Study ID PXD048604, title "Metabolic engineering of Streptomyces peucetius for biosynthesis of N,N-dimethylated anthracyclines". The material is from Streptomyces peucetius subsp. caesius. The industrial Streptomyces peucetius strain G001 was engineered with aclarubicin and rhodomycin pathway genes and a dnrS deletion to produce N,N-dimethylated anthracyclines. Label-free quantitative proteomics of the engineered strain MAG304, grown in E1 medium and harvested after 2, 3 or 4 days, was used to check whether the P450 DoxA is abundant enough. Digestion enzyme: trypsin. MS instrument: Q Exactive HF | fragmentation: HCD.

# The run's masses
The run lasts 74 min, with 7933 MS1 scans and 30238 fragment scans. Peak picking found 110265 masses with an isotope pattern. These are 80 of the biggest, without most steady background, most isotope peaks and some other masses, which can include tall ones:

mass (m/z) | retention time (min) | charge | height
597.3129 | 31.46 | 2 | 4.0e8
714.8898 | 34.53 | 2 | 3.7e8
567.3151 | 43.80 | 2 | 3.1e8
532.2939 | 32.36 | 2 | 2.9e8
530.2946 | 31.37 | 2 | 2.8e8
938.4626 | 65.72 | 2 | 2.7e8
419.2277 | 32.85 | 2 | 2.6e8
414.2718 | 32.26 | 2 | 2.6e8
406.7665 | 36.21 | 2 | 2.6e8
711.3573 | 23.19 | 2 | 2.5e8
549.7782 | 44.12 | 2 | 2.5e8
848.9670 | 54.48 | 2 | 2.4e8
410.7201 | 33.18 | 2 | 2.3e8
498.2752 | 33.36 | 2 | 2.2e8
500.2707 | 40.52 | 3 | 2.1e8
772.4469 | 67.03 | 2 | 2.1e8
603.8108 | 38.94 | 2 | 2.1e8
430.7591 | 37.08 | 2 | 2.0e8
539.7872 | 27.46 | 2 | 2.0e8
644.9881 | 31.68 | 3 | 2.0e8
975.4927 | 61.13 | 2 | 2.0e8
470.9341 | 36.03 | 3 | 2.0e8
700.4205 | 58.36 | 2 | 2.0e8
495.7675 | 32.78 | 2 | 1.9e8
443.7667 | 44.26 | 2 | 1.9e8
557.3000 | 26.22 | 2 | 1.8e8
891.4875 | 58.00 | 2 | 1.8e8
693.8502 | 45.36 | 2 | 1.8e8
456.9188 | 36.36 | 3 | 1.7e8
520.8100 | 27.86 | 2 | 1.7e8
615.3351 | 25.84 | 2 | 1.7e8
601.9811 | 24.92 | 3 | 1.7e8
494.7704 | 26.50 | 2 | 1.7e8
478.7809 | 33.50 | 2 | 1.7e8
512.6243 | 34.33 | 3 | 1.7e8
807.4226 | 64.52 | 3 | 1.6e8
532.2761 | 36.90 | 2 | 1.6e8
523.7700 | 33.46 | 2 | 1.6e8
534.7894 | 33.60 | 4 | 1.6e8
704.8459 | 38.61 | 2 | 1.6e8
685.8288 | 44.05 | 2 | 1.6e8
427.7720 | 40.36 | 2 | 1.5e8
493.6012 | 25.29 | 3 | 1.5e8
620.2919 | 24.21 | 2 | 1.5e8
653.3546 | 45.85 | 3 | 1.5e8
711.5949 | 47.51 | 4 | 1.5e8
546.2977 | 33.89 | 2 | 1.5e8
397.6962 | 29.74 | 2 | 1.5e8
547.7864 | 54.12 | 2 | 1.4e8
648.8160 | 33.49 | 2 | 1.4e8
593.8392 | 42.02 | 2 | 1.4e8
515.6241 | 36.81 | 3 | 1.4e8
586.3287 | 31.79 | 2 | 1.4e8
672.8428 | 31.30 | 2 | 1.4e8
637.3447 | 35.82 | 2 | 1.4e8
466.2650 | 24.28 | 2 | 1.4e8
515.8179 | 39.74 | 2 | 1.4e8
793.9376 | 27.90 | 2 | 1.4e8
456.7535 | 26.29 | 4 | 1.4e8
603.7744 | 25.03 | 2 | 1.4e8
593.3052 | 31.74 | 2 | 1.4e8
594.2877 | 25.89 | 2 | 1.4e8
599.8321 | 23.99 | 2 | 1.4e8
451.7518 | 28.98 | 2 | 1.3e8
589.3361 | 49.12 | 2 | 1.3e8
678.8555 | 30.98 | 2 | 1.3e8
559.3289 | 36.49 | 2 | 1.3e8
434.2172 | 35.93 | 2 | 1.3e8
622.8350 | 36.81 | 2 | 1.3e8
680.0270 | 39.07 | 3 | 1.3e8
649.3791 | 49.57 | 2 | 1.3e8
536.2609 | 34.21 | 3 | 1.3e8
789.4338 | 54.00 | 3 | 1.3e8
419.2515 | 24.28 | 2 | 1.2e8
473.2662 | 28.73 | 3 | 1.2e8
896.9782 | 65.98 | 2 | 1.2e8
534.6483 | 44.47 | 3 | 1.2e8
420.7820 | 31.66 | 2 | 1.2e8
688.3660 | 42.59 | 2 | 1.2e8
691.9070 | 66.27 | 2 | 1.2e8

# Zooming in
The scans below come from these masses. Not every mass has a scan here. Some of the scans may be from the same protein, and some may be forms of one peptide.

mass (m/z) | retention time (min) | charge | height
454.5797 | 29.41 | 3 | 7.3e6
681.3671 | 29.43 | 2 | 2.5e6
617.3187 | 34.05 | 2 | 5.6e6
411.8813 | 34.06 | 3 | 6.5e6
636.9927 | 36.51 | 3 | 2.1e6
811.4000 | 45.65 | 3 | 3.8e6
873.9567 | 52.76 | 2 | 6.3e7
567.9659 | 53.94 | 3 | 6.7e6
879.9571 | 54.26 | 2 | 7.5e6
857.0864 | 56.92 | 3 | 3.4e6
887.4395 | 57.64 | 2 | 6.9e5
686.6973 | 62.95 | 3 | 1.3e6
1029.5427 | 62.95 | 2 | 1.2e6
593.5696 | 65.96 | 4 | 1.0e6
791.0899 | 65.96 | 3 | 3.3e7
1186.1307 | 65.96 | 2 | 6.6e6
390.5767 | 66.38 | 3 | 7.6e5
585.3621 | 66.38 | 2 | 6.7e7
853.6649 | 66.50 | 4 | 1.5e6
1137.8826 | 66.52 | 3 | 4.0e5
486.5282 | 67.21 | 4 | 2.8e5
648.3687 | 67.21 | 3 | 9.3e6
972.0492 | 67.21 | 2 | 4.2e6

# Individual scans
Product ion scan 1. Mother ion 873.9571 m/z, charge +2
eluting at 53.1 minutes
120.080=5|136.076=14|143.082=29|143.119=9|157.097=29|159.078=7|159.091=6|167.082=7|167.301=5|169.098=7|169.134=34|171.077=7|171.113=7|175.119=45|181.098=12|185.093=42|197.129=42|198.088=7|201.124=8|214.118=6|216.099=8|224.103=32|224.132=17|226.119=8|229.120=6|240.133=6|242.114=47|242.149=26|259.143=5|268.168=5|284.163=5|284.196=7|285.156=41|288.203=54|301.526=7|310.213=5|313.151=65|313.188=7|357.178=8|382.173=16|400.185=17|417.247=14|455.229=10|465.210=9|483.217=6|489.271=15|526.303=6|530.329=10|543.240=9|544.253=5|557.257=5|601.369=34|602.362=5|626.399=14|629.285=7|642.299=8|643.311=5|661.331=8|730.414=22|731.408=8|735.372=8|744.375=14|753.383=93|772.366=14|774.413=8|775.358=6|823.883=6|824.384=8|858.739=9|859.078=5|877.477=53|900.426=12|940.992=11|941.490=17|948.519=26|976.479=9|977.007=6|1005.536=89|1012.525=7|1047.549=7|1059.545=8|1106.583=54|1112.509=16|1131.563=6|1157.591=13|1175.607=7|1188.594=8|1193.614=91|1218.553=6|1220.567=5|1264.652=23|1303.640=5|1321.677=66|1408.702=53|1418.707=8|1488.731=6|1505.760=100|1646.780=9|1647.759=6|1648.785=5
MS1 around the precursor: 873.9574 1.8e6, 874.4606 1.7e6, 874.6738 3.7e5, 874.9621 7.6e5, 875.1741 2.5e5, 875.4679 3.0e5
Sequence: AAVPSGASTGAFEALELR
Estimated confidence: favoured
Alternative assignments: AAVPSGASTGAFEAIELR - outside chance
Source protein: Enolase (eno, A0ABY6I711)
Peak identities under the best match: 175.119 y1; 288.203 y2; 417.247 y3; 530.329 y4; 601.369 y5; 730.414 y6; 877.477 y7; 948.519 y8; 1005.536 y9; 1106.583 y10; 1193.614 y11; 1264.652 y12; 1321.677 y13; 1408.702 y14; 1505.760 y15; 753.383 y15++; 143.082 b2; 242.149 b3; 1175.607 y11-H2O; 1488.731 y15-NH3; 744.375 y15-H2O++; 143.119 internal-AV-CO; 157.097 internal-PS-CO; 159.078 internal-AS; 167.082 internal-PS-H2O; 169.134 internal-VP-CO; 171.113 internal-AV; 185.093 internal-PS; 197.129 internal-VP; 198.088 internal-SGA-H2O; 216.099 internal-SGA; 224.103 internal-PSG-H2O; 242.114 internal-PSG; 313.151 internal-PSGA; 400.185 internal-PSGAS; 120.080 imm(F)

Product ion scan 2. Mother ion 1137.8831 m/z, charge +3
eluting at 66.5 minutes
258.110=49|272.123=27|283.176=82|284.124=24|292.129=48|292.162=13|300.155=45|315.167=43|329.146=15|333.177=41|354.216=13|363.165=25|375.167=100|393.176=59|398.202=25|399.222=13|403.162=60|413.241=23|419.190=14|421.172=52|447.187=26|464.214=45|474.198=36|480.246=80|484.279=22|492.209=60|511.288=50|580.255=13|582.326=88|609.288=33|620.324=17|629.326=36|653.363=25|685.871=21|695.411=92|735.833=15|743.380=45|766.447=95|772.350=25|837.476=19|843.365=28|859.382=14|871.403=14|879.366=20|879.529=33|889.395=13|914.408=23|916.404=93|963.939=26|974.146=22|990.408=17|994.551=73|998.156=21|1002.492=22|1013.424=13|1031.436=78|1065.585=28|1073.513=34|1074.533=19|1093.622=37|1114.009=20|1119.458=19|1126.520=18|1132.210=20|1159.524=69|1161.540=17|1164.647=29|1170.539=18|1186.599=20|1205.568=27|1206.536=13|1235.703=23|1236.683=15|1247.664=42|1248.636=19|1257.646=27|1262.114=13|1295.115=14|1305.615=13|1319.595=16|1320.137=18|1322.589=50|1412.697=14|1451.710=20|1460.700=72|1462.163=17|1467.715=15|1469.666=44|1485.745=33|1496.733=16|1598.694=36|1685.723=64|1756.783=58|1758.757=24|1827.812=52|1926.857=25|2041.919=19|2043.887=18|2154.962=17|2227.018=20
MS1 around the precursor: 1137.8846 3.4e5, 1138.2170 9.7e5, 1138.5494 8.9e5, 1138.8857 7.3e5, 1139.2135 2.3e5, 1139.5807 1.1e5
Sequence: EAGYAPGKDIALALDVAASEFYKDGSYEFEGK
Estimated confidence: secure
Alternative assignments: nothing close
Source protein: Enolase (eno, A0ABY6I711)
Peak identities: 333.177 y3; 480.246 y4; 609.288 y5; 772.350 y6; 859.382 y7; 916.404 y8; 1031.436 y9; 1159.524 y10; 1322.589 y11; 1469.666 y12; 1598.694 y13; 1685.723 y14; 843.365 y14++; 1756.783 y15; 1827.812 y16; 914.408 y16++; 1926.857 y17; 963.939 y17++; 2041.919 y18; 2154.962 y19; 1205.568 y22++; 1262.114 y23++; 1460.700 y27++; 258.110 b3; 421.172 b4; 492.209 b5; 889.395 b9; 1002.492 b10; 1073.513 b11; 1186.599 b12; 1257.646 b13; 629.326 b13++; 685.871 b14++; 1485.745 b15; 743.380 b15++; 1248.636 b24++; 315.167 y3-H2O; 1013.424 y9-H2O; 1161.540 y21-NH3++; 1451.710 y27-H2O++; 403.162 b4-H2O; 474.198 b5-H2O; 871.403 b9-H2O; 620.324 b13-H2O++; 393.176 a4; 464.214 a5; 1132.210 prec-NH3+++; 283.176 internal-PGK; 292.129 internal-AGY; 300.155 internal-DIA; 354.216 internal-APGK; 363.165 internal-AGYA; 398.202 internal-PGKD; 399.222 internal-ALDV; 413.241 internal-DIAL; 511.288 internal-PGKDI; 582.326 internal-PGKDIA

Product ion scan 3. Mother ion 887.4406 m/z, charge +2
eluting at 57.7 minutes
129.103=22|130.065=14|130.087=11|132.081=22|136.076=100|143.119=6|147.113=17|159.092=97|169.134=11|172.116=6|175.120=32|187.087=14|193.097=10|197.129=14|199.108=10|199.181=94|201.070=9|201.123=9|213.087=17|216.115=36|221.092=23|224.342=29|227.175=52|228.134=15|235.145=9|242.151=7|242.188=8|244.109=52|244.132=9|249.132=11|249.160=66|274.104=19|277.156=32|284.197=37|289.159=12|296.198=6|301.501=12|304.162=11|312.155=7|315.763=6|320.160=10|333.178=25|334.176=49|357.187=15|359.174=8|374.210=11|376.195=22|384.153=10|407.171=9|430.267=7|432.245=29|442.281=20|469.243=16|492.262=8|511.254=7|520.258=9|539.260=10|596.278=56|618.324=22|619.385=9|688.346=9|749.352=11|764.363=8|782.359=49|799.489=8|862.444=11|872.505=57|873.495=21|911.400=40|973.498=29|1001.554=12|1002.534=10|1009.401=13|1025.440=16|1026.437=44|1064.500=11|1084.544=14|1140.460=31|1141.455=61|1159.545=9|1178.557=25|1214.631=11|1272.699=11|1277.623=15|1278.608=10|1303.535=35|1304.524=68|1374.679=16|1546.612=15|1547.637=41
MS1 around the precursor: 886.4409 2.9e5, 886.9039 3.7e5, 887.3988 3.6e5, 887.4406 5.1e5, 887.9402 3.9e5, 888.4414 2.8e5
Sequence: LYGYVNSDLMWVGEK
Estimated confidence: probable
Alternative assignments: nothing close
Peak identities: 147.113 y1; 333.178 y3; 432.245 y4; 618.324 y5; 749.352 y6; 862.444 y7; 1064.500 y9; 1178.557 y10; 1277.623 y11; 277.156 b2; 334.176 b3; 129.103 y1-H2O; 130.087 y1-NH3; 249.160 a2; 320.160 internal-GYV; 384.153 internal-YGY; 136.076 imm(Y); 159.092 imm(W)

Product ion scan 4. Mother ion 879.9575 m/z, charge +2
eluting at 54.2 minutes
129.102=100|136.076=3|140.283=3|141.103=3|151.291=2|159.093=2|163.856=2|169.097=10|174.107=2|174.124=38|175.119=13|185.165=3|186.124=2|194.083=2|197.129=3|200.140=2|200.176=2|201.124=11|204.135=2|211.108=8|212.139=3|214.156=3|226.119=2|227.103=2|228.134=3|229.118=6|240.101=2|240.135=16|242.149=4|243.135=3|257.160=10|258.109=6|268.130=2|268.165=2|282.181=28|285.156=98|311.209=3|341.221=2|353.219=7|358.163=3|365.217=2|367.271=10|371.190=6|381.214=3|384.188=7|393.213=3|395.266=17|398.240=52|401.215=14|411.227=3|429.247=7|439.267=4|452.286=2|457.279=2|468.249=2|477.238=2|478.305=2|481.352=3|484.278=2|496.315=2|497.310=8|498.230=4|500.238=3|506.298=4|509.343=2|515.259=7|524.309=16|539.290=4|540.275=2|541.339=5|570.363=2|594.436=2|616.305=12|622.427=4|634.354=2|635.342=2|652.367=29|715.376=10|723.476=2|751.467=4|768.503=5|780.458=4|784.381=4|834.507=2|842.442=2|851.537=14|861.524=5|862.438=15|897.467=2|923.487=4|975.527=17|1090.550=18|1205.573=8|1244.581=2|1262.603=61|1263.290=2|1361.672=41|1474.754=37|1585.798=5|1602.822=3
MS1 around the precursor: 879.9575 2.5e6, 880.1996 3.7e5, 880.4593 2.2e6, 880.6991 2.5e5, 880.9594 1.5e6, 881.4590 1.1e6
Sequence: [Carbamidomethyl]-VQLVGDDLFVTNPER
Estimated confidence: uncertain
Alternative assignments: [Carbamidomethyl]-VQIVGDDLFVTNPER - outside chance
Source protein: Enolase (eno, A0ABY6I711)
Peak identities under the best match: 175.119 y1; 401.215 y3; 515.259 y4; 616.305 y5; 715.376 y6; 862.438 y7; 975.527 y8; 1090.550 y9; 1205.573 y10; 1262.603 y11; 1361.672 y12; 1474.754 y13; 1602.822 y14; 285.156 b2; 398.240 b3; 497.310 b4; 784.381 b7; 897.467 b8; 384.188 y3-NH3; 498.230 y4-NH3; 1244.581 y11-H2O; 1585.798 y14-NH3; 268.130 b2-NH3; 381.214 b3-NH3; 129.102 a1; 257.160 a2; 201.124 internal-VT; 214.156 internal-QL-CO; 227.103 internal-PE; 229.118 internal-DL; 242.149 internal-QL; 341.221 internal-QLV

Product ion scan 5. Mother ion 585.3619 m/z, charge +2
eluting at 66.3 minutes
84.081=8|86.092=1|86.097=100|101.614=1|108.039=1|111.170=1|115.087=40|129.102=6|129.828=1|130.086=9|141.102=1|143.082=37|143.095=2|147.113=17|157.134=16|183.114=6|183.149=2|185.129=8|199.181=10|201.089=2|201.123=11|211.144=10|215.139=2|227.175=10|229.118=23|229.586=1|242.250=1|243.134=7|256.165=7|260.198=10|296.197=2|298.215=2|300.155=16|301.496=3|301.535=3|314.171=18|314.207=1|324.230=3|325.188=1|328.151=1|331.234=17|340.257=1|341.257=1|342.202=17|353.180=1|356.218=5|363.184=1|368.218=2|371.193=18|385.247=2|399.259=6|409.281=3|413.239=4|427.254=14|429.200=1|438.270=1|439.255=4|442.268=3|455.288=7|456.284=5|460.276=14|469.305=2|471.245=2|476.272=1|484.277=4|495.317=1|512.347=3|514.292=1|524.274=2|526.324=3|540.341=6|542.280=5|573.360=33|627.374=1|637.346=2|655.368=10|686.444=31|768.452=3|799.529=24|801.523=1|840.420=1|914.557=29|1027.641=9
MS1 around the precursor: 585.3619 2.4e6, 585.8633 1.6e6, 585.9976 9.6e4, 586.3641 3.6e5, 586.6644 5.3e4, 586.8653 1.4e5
Sequence: AALDLILEAIK
Estimated confidence: favoured
Alternative assignments: AALDLIIEAIK - outside chance
Source protein: Enolase (eno, A0ABY6I711)
Peak identities under the best match: 147.113 y1; 260.198 y2; 331.234 y3; 460.276 y4; 573.360 y5; 686.444 y6; 799.529 y7; 914.557 y8; 1027.641 y9; 143.082 b2; 256.165 b3; 371.193 b4; 484.277 b5; 129.102 y1-H2O; 130.086 y1-NH3; 314.207 y3-NH3; 442.268 y4-H2O; 353.180 b4-H2O; 115.087 a2; 456.284 a5; 157.134 internal-AL-CO; 185.129 internal-AL; 199.181 internal-LI-CO; 201.123 internal-LD-CO; 215.139 internal-LE-CO; 227.175 internal-LI; 229.118 internal-LD; 243.134 internal-LE; 300.155 internal-ALD; 314.171 internal-LEA; 340.257 internal-LIL; 342.202 internal-LDL; 356.218 internal-ILE; 413.239 internal-ALDL; 427.254 internal-ILEA; 455.288 internal-LDLI; 469.305 internal-LILE; 84.081 imm(K-NH3); 86.097 imm(L/I)

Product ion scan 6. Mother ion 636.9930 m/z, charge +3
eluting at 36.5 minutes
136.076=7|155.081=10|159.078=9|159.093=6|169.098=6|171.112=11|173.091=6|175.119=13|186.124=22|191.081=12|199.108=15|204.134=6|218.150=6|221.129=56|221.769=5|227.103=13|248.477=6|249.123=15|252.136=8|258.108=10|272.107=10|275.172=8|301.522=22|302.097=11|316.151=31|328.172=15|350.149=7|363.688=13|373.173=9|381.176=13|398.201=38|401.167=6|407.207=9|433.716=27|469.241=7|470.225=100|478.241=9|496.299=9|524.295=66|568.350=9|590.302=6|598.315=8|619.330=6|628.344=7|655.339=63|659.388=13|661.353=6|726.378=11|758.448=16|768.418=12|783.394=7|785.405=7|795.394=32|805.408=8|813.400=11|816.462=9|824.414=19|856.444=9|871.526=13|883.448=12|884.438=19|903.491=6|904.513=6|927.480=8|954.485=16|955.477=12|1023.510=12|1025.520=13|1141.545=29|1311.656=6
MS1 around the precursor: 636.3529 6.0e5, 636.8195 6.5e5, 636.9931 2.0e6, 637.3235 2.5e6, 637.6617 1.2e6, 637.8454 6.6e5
Sequence: RAPAGAMASAAADLGKPGPEA
Estimated confidence: secure
Alternative assignments: nothing close
Peak identities: 316.151 y3; 373.173 y4; 470.225 y5; 598.315 y6; 768.418 y8; 883.448 y9; 954.485 y10; 1025.520 y11; 524.295 b6; 655.339 b7; 328.172 b7++; 726.378 b8; 363.688 b8++; 813.400 b9; 407.207 b9++; 884.438 b10; 955.477 b11; 478.241 b11++; 1141.545 b13; 1311.656 b15; 795.394 b9-H2O; 398.201 b9-H2O++; 433.716 b10-H2O++; 469.241 b11-H2O++; 496.299 a6; 785.405 a9; 856.444 a10; 927.480 a11; 155.081 internal-PG; 159.078 internal-AS; 169.098 internal-AP; 171.112 internal-LG; 186.124 internal-GK; 199.108 internal-PE-CO; 227.103 internal-PE; 252.136 internal-PGP; 258.108 internal-AAD; 381.176 internal-PGPE

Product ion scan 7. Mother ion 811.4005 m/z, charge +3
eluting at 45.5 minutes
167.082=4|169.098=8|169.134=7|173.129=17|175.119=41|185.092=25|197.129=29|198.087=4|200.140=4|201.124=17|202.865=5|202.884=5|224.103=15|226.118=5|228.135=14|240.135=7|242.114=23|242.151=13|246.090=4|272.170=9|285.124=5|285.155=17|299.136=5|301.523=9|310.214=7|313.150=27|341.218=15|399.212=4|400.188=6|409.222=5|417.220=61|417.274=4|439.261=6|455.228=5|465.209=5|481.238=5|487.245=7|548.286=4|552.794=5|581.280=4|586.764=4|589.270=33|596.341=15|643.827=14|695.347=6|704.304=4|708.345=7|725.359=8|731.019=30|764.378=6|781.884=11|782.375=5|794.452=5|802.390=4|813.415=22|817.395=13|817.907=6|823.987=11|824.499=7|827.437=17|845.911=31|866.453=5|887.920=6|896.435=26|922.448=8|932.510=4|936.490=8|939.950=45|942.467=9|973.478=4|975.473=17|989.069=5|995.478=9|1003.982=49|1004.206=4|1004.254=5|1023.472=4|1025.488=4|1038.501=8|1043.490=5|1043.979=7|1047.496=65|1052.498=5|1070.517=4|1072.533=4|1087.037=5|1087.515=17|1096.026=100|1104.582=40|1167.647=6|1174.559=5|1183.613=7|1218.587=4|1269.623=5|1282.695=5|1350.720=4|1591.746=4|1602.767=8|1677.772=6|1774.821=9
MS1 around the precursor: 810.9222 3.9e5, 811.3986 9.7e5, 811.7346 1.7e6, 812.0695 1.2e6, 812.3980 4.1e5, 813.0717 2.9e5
Sequence: AAVPSGASTGAFEALELRDGDQNR
Estimated confidence: secure
Alternative assignments: nothing close
Source protein: Enolase (eno, A0ABY6I711)
Peak identities: 175.119 y1; 417.220 y3; 589.270 y5; 704.304 y6; 973.478 y8; 487.245 y8++; 643.827 y11++; 708.345 y12++; 781.884 y13++; 817.395 y14++; 845.911 y15++; 896.435 y16++; 939.950 y17++; 975.473 y18++; 1003.982 y19++; 1047.496 y20++; 1096.026 y21++; 731.019 y21+++; 242.151 b3; 399.212 y3-H2O; 1269.623 y11-NH3; 1774.821 y16-NH3; 887.920 y16-NH3++; 995.478 y19-NH3++; 1038.501 y20-H2O++; 1087.515 y21-NH3++; 942.467 b20-NH3++; 167.082 internal-PS-H2O; 169.134 internal-VP-CO; 185.092 internal-PS; 197.129 internal-VP; 224.103 internal-PSG-H2O; 242.114 internal-PSG; 313.150 internal-PSGA

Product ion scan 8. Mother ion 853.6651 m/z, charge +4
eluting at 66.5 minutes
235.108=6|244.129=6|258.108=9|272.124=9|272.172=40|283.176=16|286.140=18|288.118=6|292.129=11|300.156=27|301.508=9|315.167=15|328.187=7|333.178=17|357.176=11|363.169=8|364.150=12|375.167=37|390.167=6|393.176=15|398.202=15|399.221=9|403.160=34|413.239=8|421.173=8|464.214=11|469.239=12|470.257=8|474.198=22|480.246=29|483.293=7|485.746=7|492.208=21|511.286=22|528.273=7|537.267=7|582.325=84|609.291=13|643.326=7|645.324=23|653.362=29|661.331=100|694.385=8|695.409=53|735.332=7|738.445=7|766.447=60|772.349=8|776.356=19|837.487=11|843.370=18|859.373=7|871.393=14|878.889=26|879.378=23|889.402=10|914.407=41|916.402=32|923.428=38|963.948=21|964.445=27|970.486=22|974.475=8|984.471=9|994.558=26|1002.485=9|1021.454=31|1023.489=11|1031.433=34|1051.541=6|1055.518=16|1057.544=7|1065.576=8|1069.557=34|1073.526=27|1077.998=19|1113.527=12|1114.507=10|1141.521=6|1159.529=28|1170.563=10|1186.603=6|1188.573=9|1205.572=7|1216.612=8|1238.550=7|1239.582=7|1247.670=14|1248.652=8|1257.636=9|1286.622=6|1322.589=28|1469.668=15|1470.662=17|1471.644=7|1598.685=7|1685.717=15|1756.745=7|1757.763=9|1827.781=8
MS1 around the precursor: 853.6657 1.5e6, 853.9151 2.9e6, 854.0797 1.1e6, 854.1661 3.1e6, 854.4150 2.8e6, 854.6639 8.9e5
Same neutral mass as scan 2, at another charge and at about the same time. Shared peaks include that scan's y12, y13, y14, y14++, y16, y16++, y17++ and y22++.
Sequence: EAGYAPGKDIALALDVAASEFYKDGSYEFEGK
Estimated confidence: secure
Alternative assignments: nothing close
Source protein: Enolase (eno, A0ABY6I711)
Peak identities: 333.178 y3; 480.246 y4; 609.291 y5; 772.349 y6; 859.373 y7; 916.402 y8; 1031.433 y9; 1159.529 y10; 1322.589 y11; 1469.668 y12; 735.332 y12++; 1598.685 y13; 1685.717 y14; 843.370 y14++; 1756.745 y15; 878.889 y15++; 1827.781 y16; 914.407 y16++; 963.948 y17++; 1021.454 y18++; 1077.998 y19++; 1113.527 y20++; 1205.572 y22++; 258.108 b3; 421.173 b4; 492.208 b5; 889.402 b9; 1002.485 b10; 1073.526 b11; 537.267 b11++; 1186.603 b12; 1257.636 b13; 315.167 y3-H2O; 1141.521 y10-H2O; 403.160 b4-H2O; 474.198 b5-H2O; 871.393 b9-H2O; 984.471 b10-H2O; 1055.518 b11-H2O; 393.176 a4; 464.214 a5; 283.176 internal-PGK; 286.140 internal-DVA; 288.118 internal-ASE; 292.129 internal-AGY; 300.156 internal-DIA; 328.187 internal-LDV; 357.176 internal-DVAA; 363.169 internal-AGYA; 364.150 internal-SEF; 398.202 internal-PGKD; 399.221 internal-ALDV; 413.239 internal-DIAL; 511.286 internal-PGKDI; 582.325 internal-PGKDIA; 964.445 y17++ M+1; 1470.662 y12 M+1; 1757.763 y15 M+1

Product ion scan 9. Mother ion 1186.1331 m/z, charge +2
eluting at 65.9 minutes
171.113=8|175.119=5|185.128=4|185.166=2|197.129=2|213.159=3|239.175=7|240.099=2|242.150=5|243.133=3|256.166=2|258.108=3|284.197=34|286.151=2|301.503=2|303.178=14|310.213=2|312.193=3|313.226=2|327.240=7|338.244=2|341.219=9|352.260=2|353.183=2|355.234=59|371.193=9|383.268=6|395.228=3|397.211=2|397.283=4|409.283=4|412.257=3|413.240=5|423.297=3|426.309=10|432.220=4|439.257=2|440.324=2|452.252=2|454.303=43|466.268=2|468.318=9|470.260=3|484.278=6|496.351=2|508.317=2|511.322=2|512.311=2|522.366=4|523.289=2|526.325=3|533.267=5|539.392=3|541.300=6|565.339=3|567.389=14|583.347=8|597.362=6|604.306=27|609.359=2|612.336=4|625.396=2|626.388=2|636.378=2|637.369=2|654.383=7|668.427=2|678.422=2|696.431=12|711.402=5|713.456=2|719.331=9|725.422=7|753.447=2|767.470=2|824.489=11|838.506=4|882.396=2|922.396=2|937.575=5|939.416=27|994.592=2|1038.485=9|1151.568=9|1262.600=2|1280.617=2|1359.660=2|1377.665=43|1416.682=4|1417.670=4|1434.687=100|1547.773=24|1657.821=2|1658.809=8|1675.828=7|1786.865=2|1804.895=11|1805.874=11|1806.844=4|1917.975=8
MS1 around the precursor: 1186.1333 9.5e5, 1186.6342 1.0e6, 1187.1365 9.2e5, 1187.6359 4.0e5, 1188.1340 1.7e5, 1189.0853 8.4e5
Sequence: AVLAVIEQIGPELVGYDATEQR
Estimated confidence: secure
Alternative assignments: nothing close
Source protein: Enolase (eno, A0ABY6I711)
Peak identities: 175.119 y1; 303.178 y2; 432.220 y3; 533.267 y4; 604.306 y5; 719.331 y6; 882.396 y7; 939.416 y8; 1038.485 y9; 1151.568 y10; 1280.617 y11; 1377.665 y12; 1434.687 y13; 1547.773 y14; 1675.828 y15; 171.113 b2; 284.197 b3; 355.234 b4; 454.303 b5; 567.389 b6; 696.431 b7; 824.489 b8; 937.575 b9; 994.592 b10; 286.151 y2-NH3; 922.396 y8-NH3; 1262.600 y11-H2O; 1359.660 y12-H2O; 1416.682 y13-H2O; 1417.670 y13-NH3; 1657.821 y15-H2O; 1658.809 y15-NH3; 1786.865 y16-H2O; 678.422 b7-H2O; 327.240 a4; 426.309 a5; 539.392 a6; 185.128 internal-LA; 185.166 internal-VL-CO; 213.159 internal-VL; 240.099 internal-EQ-H2O; 242.150 internal-QI; 243.133 internal-IE; 258.108 internal-EQ; 353.183 internal-IEQ-H2O; 371.193 internal-IEQ; 383.268 internal-VLAV; 397.211 internal-IGPE; 397.283 internal-LAVI; 413.240 internal-AVIE; 439.257 internal-PELV; 470.260 internal-VIEQ; 484.278 internal-IEQI

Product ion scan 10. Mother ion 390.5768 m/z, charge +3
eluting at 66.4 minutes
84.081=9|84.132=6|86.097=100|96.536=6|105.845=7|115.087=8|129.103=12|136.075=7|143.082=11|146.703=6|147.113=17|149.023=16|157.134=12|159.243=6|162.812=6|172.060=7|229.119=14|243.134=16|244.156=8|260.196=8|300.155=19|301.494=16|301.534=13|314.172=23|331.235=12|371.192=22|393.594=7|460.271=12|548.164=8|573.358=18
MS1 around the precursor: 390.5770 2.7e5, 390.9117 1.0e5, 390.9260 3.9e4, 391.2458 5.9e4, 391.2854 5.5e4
Sequence: AALDLILEAIK
Estimated confidence: favoured
Alternative assignments: AALDLIIEAIK - outside chance
Source protein: Enolase (eno, A0ABY6I711)
Peak identities under the best match: 147.113 y1; 260.196 y2; 331.235 y3; 460.271 y4; 573.358 y5; 143.082 b2; 371.192 b4; 129.103 y1-H2O; 115.087 a2; 229.119 internal-LD; 243.134 internal-LE; 300.155 internal-ALD; 314.172 internal-LEA; 84.081 imm(K-NH3); 86.097 imm(L/I)

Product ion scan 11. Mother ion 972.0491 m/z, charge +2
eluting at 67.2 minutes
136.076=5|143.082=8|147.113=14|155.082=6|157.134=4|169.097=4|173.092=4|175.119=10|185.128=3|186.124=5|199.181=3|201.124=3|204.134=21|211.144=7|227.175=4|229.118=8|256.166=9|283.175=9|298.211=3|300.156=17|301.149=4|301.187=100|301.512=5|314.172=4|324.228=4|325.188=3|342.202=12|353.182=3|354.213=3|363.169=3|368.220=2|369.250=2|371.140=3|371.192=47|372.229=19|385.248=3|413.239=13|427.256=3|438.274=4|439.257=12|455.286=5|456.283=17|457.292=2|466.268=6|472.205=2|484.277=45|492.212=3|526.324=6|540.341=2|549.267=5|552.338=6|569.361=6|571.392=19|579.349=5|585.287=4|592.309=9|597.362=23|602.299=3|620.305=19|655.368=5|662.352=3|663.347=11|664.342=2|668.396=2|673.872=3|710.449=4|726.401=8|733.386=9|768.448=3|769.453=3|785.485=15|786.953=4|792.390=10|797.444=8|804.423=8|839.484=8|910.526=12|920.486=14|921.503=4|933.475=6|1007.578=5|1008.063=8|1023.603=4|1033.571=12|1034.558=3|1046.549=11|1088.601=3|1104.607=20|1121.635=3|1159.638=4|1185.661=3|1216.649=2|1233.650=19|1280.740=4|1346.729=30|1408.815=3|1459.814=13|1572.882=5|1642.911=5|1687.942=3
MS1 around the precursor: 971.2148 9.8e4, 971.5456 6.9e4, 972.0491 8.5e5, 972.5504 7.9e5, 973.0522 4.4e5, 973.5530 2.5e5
Sequence: AALDLILEAIKEAGYAPGK
Estimated confidence: secure
Alternative assignments: nothing close
Source protein: Enolase (eno, A0ABY6I711)
Peak identities: 147.113 y1; 204.134 y2; 301.187 y3; 372.229 y4; 592.309 y6; 663.347 y7; 792.390 y8; 920.486 y9; 1033.571 y10; 1104.607 y11; 1233.650 y12; 1346.729 y13; 673.872 y13++; 1459.814 y14; 786.953 y15++; 1687.942 y16; 143.082 b2; 256.166 b3; 371.192 b4; 484.277 b5; 597.362 b6; 710.449 b7; 839.484 b8; 910.526 b9; 1023.603 b10; 1280.740 b12; 1408.815 b14; 1642.911 b16; 186.124 y2-H2O; 283.175 y3-H2O; 354.213 y4-H2O; 353.182 b4-H2O; 466.268 b5-H2O; 579.349 b6-H2O; 456.283 a5; 155.082 internal-PG; 157.134 internal-AL-CO; 169.097 internal-AP; 185.128 internal-AL; 199.181 internal-LI-CO; 201.124 internal-LD-CO; 227.175 internal-LI; 229.118 internal-LD; 300.156 internal-ALD; 314.172 internal-LEA; 342.202 internal-LDL; 363.169 internal-AGYA; 413.239 internal-ALDL; 427.256 internal-ILEA; 455.286 internal-LDLI; 136.076 imm(Y)

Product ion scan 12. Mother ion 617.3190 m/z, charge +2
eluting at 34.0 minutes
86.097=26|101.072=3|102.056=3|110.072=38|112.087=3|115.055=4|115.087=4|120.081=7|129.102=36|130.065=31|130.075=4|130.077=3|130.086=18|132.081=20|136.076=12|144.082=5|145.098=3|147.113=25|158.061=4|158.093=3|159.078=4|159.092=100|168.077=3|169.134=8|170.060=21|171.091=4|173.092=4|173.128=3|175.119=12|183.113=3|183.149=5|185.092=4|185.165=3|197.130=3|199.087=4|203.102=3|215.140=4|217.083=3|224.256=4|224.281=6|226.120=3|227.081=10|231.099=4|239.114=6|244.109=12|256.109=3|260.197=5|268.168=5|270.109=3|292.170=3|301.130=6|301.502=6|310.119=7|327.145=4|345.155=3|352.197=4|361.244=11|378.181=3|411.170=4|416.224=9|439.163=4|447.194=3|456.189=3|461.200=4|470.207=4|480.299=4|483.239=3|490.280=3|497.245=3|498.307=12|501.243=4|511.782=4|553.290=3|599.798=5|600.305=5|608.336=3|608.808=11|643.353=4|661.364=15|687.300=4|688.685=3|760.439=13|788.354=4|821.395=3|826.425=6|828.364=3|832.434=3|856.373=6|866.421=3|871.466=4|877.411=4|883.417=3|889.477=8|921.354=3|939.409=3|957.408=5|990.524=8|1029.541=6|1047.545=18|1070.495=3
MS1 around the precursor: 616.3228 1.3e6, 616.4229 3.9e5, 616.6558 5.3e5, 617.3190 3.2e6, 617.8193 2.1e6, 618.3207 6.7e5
Sequence: WGTEVYHTLK
Estimated confidence: secure
Alternative assignments: nothing close
Source protein: Enolase (eno, A0ABY6I711)
Peak identities: 147.113 y1; 260.197 y2; 361.244 y3; 498.307 y4; 661.364 y5; 760.439 y6; 889.477 y7; 990.524 y8; 1047.545 y9; 244.109 b2; 345.155 b3; 129.102 y1-H2O; 130.086 y1-NH3; 480.299 y4-H2O; 643.353 y5-H2O; 871.466 y7-H2O; 1029.541 y9-H2O; 327.145 b3-H2O; 456.189 b4-H2O; 608.808 prec-NH3++; 159.078 internal-GT; 197.130 internal-TL-H2O; 203.102 internal-TE-CO; 215.140 internal-TL; 231.099 internal-TE; 239.114 internal-HT; 301.130 internal-YH; 352.197 internal-HTL; 501.243 internal-VYHT; 86.097 imm(L/I); 102.056 imm(E); 110.072 imm(H); 136.076 imm(Y); 159.092 imm(W)

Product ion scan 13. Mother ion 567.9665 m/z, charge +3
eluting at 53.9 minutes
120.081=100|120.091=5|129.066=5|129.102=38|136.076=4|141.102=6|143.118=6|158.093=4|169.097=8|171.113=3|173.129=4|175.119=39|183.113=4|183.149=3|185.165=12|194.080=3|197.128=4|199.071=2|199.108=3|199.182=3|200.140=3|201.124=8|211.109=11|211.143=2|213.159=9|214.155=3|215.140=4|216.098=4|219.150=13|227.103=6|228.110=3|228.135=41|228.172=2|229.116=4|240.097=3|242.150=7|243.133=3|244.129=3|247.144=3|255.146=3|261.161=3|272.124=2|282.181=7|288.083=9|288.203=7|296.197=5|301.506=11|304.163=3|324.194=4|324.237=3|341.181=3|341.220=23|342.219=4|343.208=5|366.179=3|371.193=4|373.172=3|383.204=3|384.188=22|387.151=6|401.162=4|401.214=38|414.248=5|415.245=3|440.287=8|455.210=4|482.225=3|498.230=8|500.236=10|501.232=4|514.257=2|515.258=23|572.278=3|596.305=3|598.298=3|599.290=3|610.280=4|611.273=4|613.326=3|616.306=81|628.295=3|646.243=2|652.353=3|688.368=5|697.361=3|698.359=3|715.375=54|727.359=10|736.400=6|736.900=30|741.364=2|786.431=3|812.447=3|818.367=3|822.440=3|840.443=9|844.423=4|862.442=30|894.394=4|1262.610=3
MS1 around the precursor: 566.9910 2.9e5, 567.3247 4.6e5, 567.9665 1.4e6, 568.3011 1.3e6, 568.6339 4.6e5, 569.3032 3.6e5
Sequence: VQIVGDDLFVTNPER
Estimated confidence: uncertain
Alternative assignments: VQLVGDDLFVTNPER - uncertain
Source protein: Enolase (eno, A0ABY6I711)
Peak identities under the best match: 175.119 y1; 304.163 y2; 401.214 y3; 515.258 y4; 616.306 y5; 715.375 y6; 862.442 y7; 1262.610 y11; 228.135 b2; 341.220 b3; 440.287 b4; 727.359 b7; 840.443 b8; 158.093 y1-NH3; 383.204 y3-H2O; 384.188 y3-NH3; 498.230 y4-NH3; 598.298 y5-H2O; 697.361 y6-H2O; 211.109 b2-NH3; 324.194 b3-NH3; 822.440 b8-H2O; 200.140 a2; 812.447 a8; 173.129 internal-VT-CO; 183.113 internal-VT-H2O; 185.165 internal-IV-CO; 199.108 internal-PE-CO; 201.124 internal-VT; 213.159 internal-IV; 214.155 internal-QI-CO; 216.098 internal-TN; 219.150 internal-FV-CO; 227.103 internal-PE; 229.116 internal-DL; 242.150 internal-QI; 247.144 internal-FV; 261.161 internal-LF; 272.124 internal-VGD; 288.083 internal-GDD; 387.151 internal-VGDD; 120.081 imm(F)

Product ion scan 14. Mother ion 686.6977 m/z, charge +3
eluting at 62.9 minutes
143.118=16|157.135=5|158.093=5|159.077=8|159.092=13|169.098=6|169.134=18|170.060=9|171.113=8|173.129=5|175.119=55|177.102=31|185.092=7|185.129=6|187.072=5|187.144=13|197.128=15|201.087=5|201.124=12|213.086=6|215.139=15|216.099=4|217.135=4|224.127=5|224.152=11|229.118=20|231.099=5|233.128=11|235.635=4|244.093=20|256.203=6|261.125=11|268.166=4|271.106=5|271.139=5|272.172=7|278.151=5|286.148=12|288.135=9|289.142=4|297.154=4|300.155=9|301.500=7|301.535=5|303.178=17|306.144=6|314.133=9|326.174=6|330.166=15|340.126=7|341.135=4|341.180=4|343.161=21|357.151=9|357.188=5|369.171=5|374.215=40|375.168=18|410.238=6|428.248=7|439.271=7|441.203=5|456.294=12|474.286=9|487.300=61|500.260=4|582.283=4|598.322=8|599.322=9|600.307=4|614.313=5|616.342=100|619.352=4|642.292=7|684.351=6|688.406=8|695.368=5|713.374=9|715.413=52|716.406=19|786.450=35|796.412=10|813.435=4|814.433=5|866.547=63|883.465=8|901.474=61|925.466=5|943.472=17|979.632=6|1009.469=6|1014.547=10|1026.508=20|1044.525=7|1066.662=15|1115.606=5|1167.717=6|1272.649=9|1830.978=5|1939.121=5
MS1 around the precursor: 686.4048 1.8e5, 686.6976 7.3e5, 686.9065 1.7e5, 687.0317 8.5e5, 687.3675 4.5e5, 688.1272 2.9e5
Sequence: VN[Deamidated]QIGSLTETLDAVELAQR
Estimated confidence: probable
Alternative assignments: nothing close
Source protein: Enolase (eno, A0ABY6I711)
Peak identities: 175.119 y1; 303.178 y2; 374.215 y3; 487.300 y4; 616.342 y5; 715.413 y6; 786.450 y7; 901.474 y8; 1014.547 y9; 1115.606 y10; 343.161 b3; 600.307 b6; 713.374 b7; 814.433 b8; 943.472 b9; 1044.525 b10; 1272.649 b12; 158.093 y1-NH3; 286.148 y2-NH3; 357.188 y3-NH3; 599.322 y5-NH3; 883.465 y8-H2O; 614.313 y11-NH3++; 582.283 b6-H2O; 695.368 b7-H2O; 796.412 b8-H2O; 925.466 b9-H2O; 1026.508 b10-H2O; 143.118 internal-IG-CO; 157.135 internal-LA-CO; 159.077 internal-DA-CO; 171.113 internal-IG; 173.129 internal-SL-CO; 185.129 internal-LA; 187.072 internal-DA; 187.144 internal-LT-CO; 197.128 internal-LT-H2O; 201.124 internal-SL; 213.086 internal-TE-H2O; 215.139 internal-LT; 216.099 internal-N[Deamidated]Q-CO; 229.118 internal-LD; 231.099 internal-TE; 244.093 internal-N[Deamidated]Q; 300.155 internal-LDA; 330.166 internal-TLD

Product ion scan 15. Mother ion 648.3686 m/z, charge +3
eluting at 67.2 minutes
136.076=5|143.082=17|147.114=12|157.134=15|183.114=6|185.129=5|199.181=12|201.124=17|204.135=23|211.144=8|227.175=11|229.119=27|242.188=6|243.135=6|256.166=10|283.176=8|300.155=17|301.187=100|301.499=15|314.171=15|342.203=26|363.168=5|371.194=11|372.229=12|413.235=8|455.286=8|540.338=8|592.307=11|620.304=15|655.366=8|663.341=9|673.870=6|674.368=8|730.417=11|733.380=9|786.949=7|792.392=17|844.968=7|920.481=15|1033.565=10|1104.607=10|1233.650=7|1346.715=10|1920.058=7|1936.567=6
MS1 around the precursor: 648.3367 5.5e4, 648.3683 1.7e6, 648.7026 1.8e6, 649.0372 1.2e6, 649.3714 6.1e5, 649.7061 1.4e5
Same neutral mass as scan 11, at another charge and at about the same time. Recurring here: scan 11's y8, y9, y10, y11, y12, y13, y13++ and y15++.
Sequence: AALDLILEAIKEAGYAPGK
Estimated confidence: secure
Alternative assignments: nothing close
Source protein: Enolase (eno, A0ABY6I711)
Peak identities: 147.114 y1; 204.135 y2; 301.187 y3; 372.229 y4; 592.307 y6; 663.341 y7; 792.392 y8; 920.481 y9; 1033.565 y10; 1104.607 y11; 1233.650 y12; 1346.715 y13; 673.870 y13++; 730.417 y14++; 786.949 y15++; 143.082 b2; 256.166 b3; 371.194 b4; 283.176 y3-H2O; 157.134 internal-AL-CO; 185.129 internal-AL; 199.181 internal-LI-CO; 201.124 internal-LD-CO; 227.175 internal-LI; 229.119 internal-LD; 242.188 internal-IK; 243.135 internal-LE; 300.155 internal-ALD; 314.171 internal-LEA; 342.203 internal-LDL; 363.168 internal-AGYA; 455.286 internal-LDLI; 136.076 imm(Y); 674.368 y13++ M+1

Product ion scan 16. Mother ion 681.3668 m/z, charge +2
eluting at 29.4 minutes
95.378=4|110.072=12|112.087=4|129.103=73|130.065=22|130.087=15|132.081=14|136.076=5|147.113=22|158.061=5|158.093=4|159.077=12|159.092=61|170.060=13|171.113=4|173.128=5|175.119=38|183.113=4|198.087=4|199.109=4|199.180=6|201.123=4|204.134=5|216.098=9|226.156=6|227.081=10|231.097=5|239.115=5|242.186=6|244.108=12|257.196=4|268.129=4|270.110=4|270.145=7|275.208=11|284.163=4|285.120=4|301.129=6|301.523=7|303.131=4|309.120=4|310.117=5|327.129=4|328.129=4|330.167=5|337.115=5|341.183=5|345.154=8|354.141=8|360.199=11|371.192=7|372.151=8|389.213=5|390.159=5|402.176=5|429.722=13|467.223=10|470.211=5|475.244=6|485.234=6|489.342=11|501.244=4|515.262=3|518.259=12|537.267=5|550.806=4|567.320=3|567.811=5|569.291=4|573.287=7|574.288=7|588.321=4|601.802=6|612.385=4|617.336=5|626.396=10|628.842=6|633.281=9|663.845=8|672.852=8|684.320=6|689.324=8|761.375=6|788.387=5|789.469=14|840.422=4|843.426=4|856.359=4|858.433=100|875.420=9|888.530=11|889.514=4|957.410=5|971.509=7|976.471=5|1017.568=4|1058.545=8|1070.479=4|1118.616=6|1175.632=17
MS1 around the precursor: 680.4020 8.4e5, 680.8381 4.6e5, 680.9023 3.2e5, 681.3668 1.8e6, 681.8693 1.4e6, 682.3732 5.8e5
Compared with scan 12, the neutral mass is about 128.10 Da heavier. Shared peaks include scan 12's b2, b3 and y1. Shifted by that mass: that scan's y3 to 489.342 (y4 here), y4 to 626.396 (y5 here), y5 to 789.469 (y6 here), y6 to 888.530 (y7 here), y7 to 1017.568 (y8 here).
Sequence: WGTEVYHTLKK
Estimated confidence: secure
Alternative assignments: nothing close
Source protein: Enolase (eno, A0ABY6I711)
Peak identities: 147.113 y1; 275.208 y2; 489.342 y4; 626.396 y5; 789.469 y6; 888.530 y7; 1017.568 y8; 1118.616 y9; 1175.632 y10; 588.321 y10++; 244.108 b2; 345.154 b3; 129.103 y1-H2O; 130.087 y1-NH3; 257.196 y2-H2O; 550.806 y9-H2O++; 672.852 prec-NH3++; 330.167 internal-TEV; 402.176 internal-YHT; 501.244 internal-VYHT; 515.262 internal-YHTL; 110.072 imm(H); 136.076 imm(Y); 159.092 imm(W)

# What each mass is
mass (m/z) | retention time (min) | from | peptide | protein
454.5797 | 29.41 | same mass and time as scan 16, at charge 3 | WGTEVYHTLKK | eno
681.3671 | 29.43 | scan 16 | WGTEVYHTLKK | eno
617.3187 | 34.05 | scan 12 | WGTEVYHTLK | eno
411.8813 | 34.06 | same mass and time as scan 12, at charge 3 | WGTEVYHTLK | eno
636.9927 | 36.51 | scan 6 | RAPAGAMASAAADLGKPGPEA | -
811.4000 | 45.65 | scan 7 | AAVPSGASTGAFEALELRDGDQNR | eno
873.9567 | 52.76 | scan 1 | AAVPSGASTGAFEALELR (I or L uncertain) | eno
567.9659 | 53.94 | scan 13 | VQIVGDDLFVTNPER (I or L uncertain) | eno
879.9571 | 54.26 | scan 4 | [Carbamidomethyl]-VQLVGDDLFVTNPER (I or L uncertain) | eno
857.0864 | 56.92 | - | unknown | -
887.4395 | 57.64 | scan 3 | LYGYVNSDLMWVGEK | -
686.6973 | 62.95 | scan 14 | VN[Deamidated]QIGSLTETLDAVELAQR | eno
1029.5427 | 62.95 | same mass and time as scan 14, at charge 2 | VN[Deamidated]QIGSLTETLDAVELAQR | eno
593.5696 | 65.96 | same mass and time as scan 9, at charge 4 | AVLAVIEQIGPELVGYDATEQR | eno
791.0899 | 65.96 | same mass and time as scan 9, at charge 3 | AVLAVIEQIGPELVGYDATEQR | eno
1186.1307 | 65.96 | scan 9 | AVLAVIEQIGPELVGYDATEQR | eno
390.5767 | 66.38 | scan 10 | AALDLILEAIK (I or L uncertain) | eno
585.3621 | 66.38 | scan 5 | AALDLILEAIK (I or L uncertain) | eno
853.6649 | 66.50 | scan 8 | EAGYAPGKDIALALDVAASEFYKDGSYEFEGK | eno
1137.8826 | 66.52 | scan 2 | EAGYAPGKDIALALDVAASEFYKDGSYEFEGK | eno
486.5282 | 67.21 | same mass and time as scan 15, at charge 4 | AALDLILEAIKEAGYAPGK | eno
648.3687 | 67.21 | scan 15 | AALDLILEAIKEAGYAPGK | eno
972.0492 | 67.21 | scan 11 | AALDLILEAIKEAGYAPGK | eno

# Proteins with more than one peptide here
- Scans 1, 2, 4, 5, 7, 8, 9, 10, 11, 12, 13, 14, 15 and 16: 11 peptides of Enolase (eno, A0ABY6I711). These scans cover residues 37-60, 69-90, 183-193, 219-261, 307-321 and 338-356 of its 430 residues.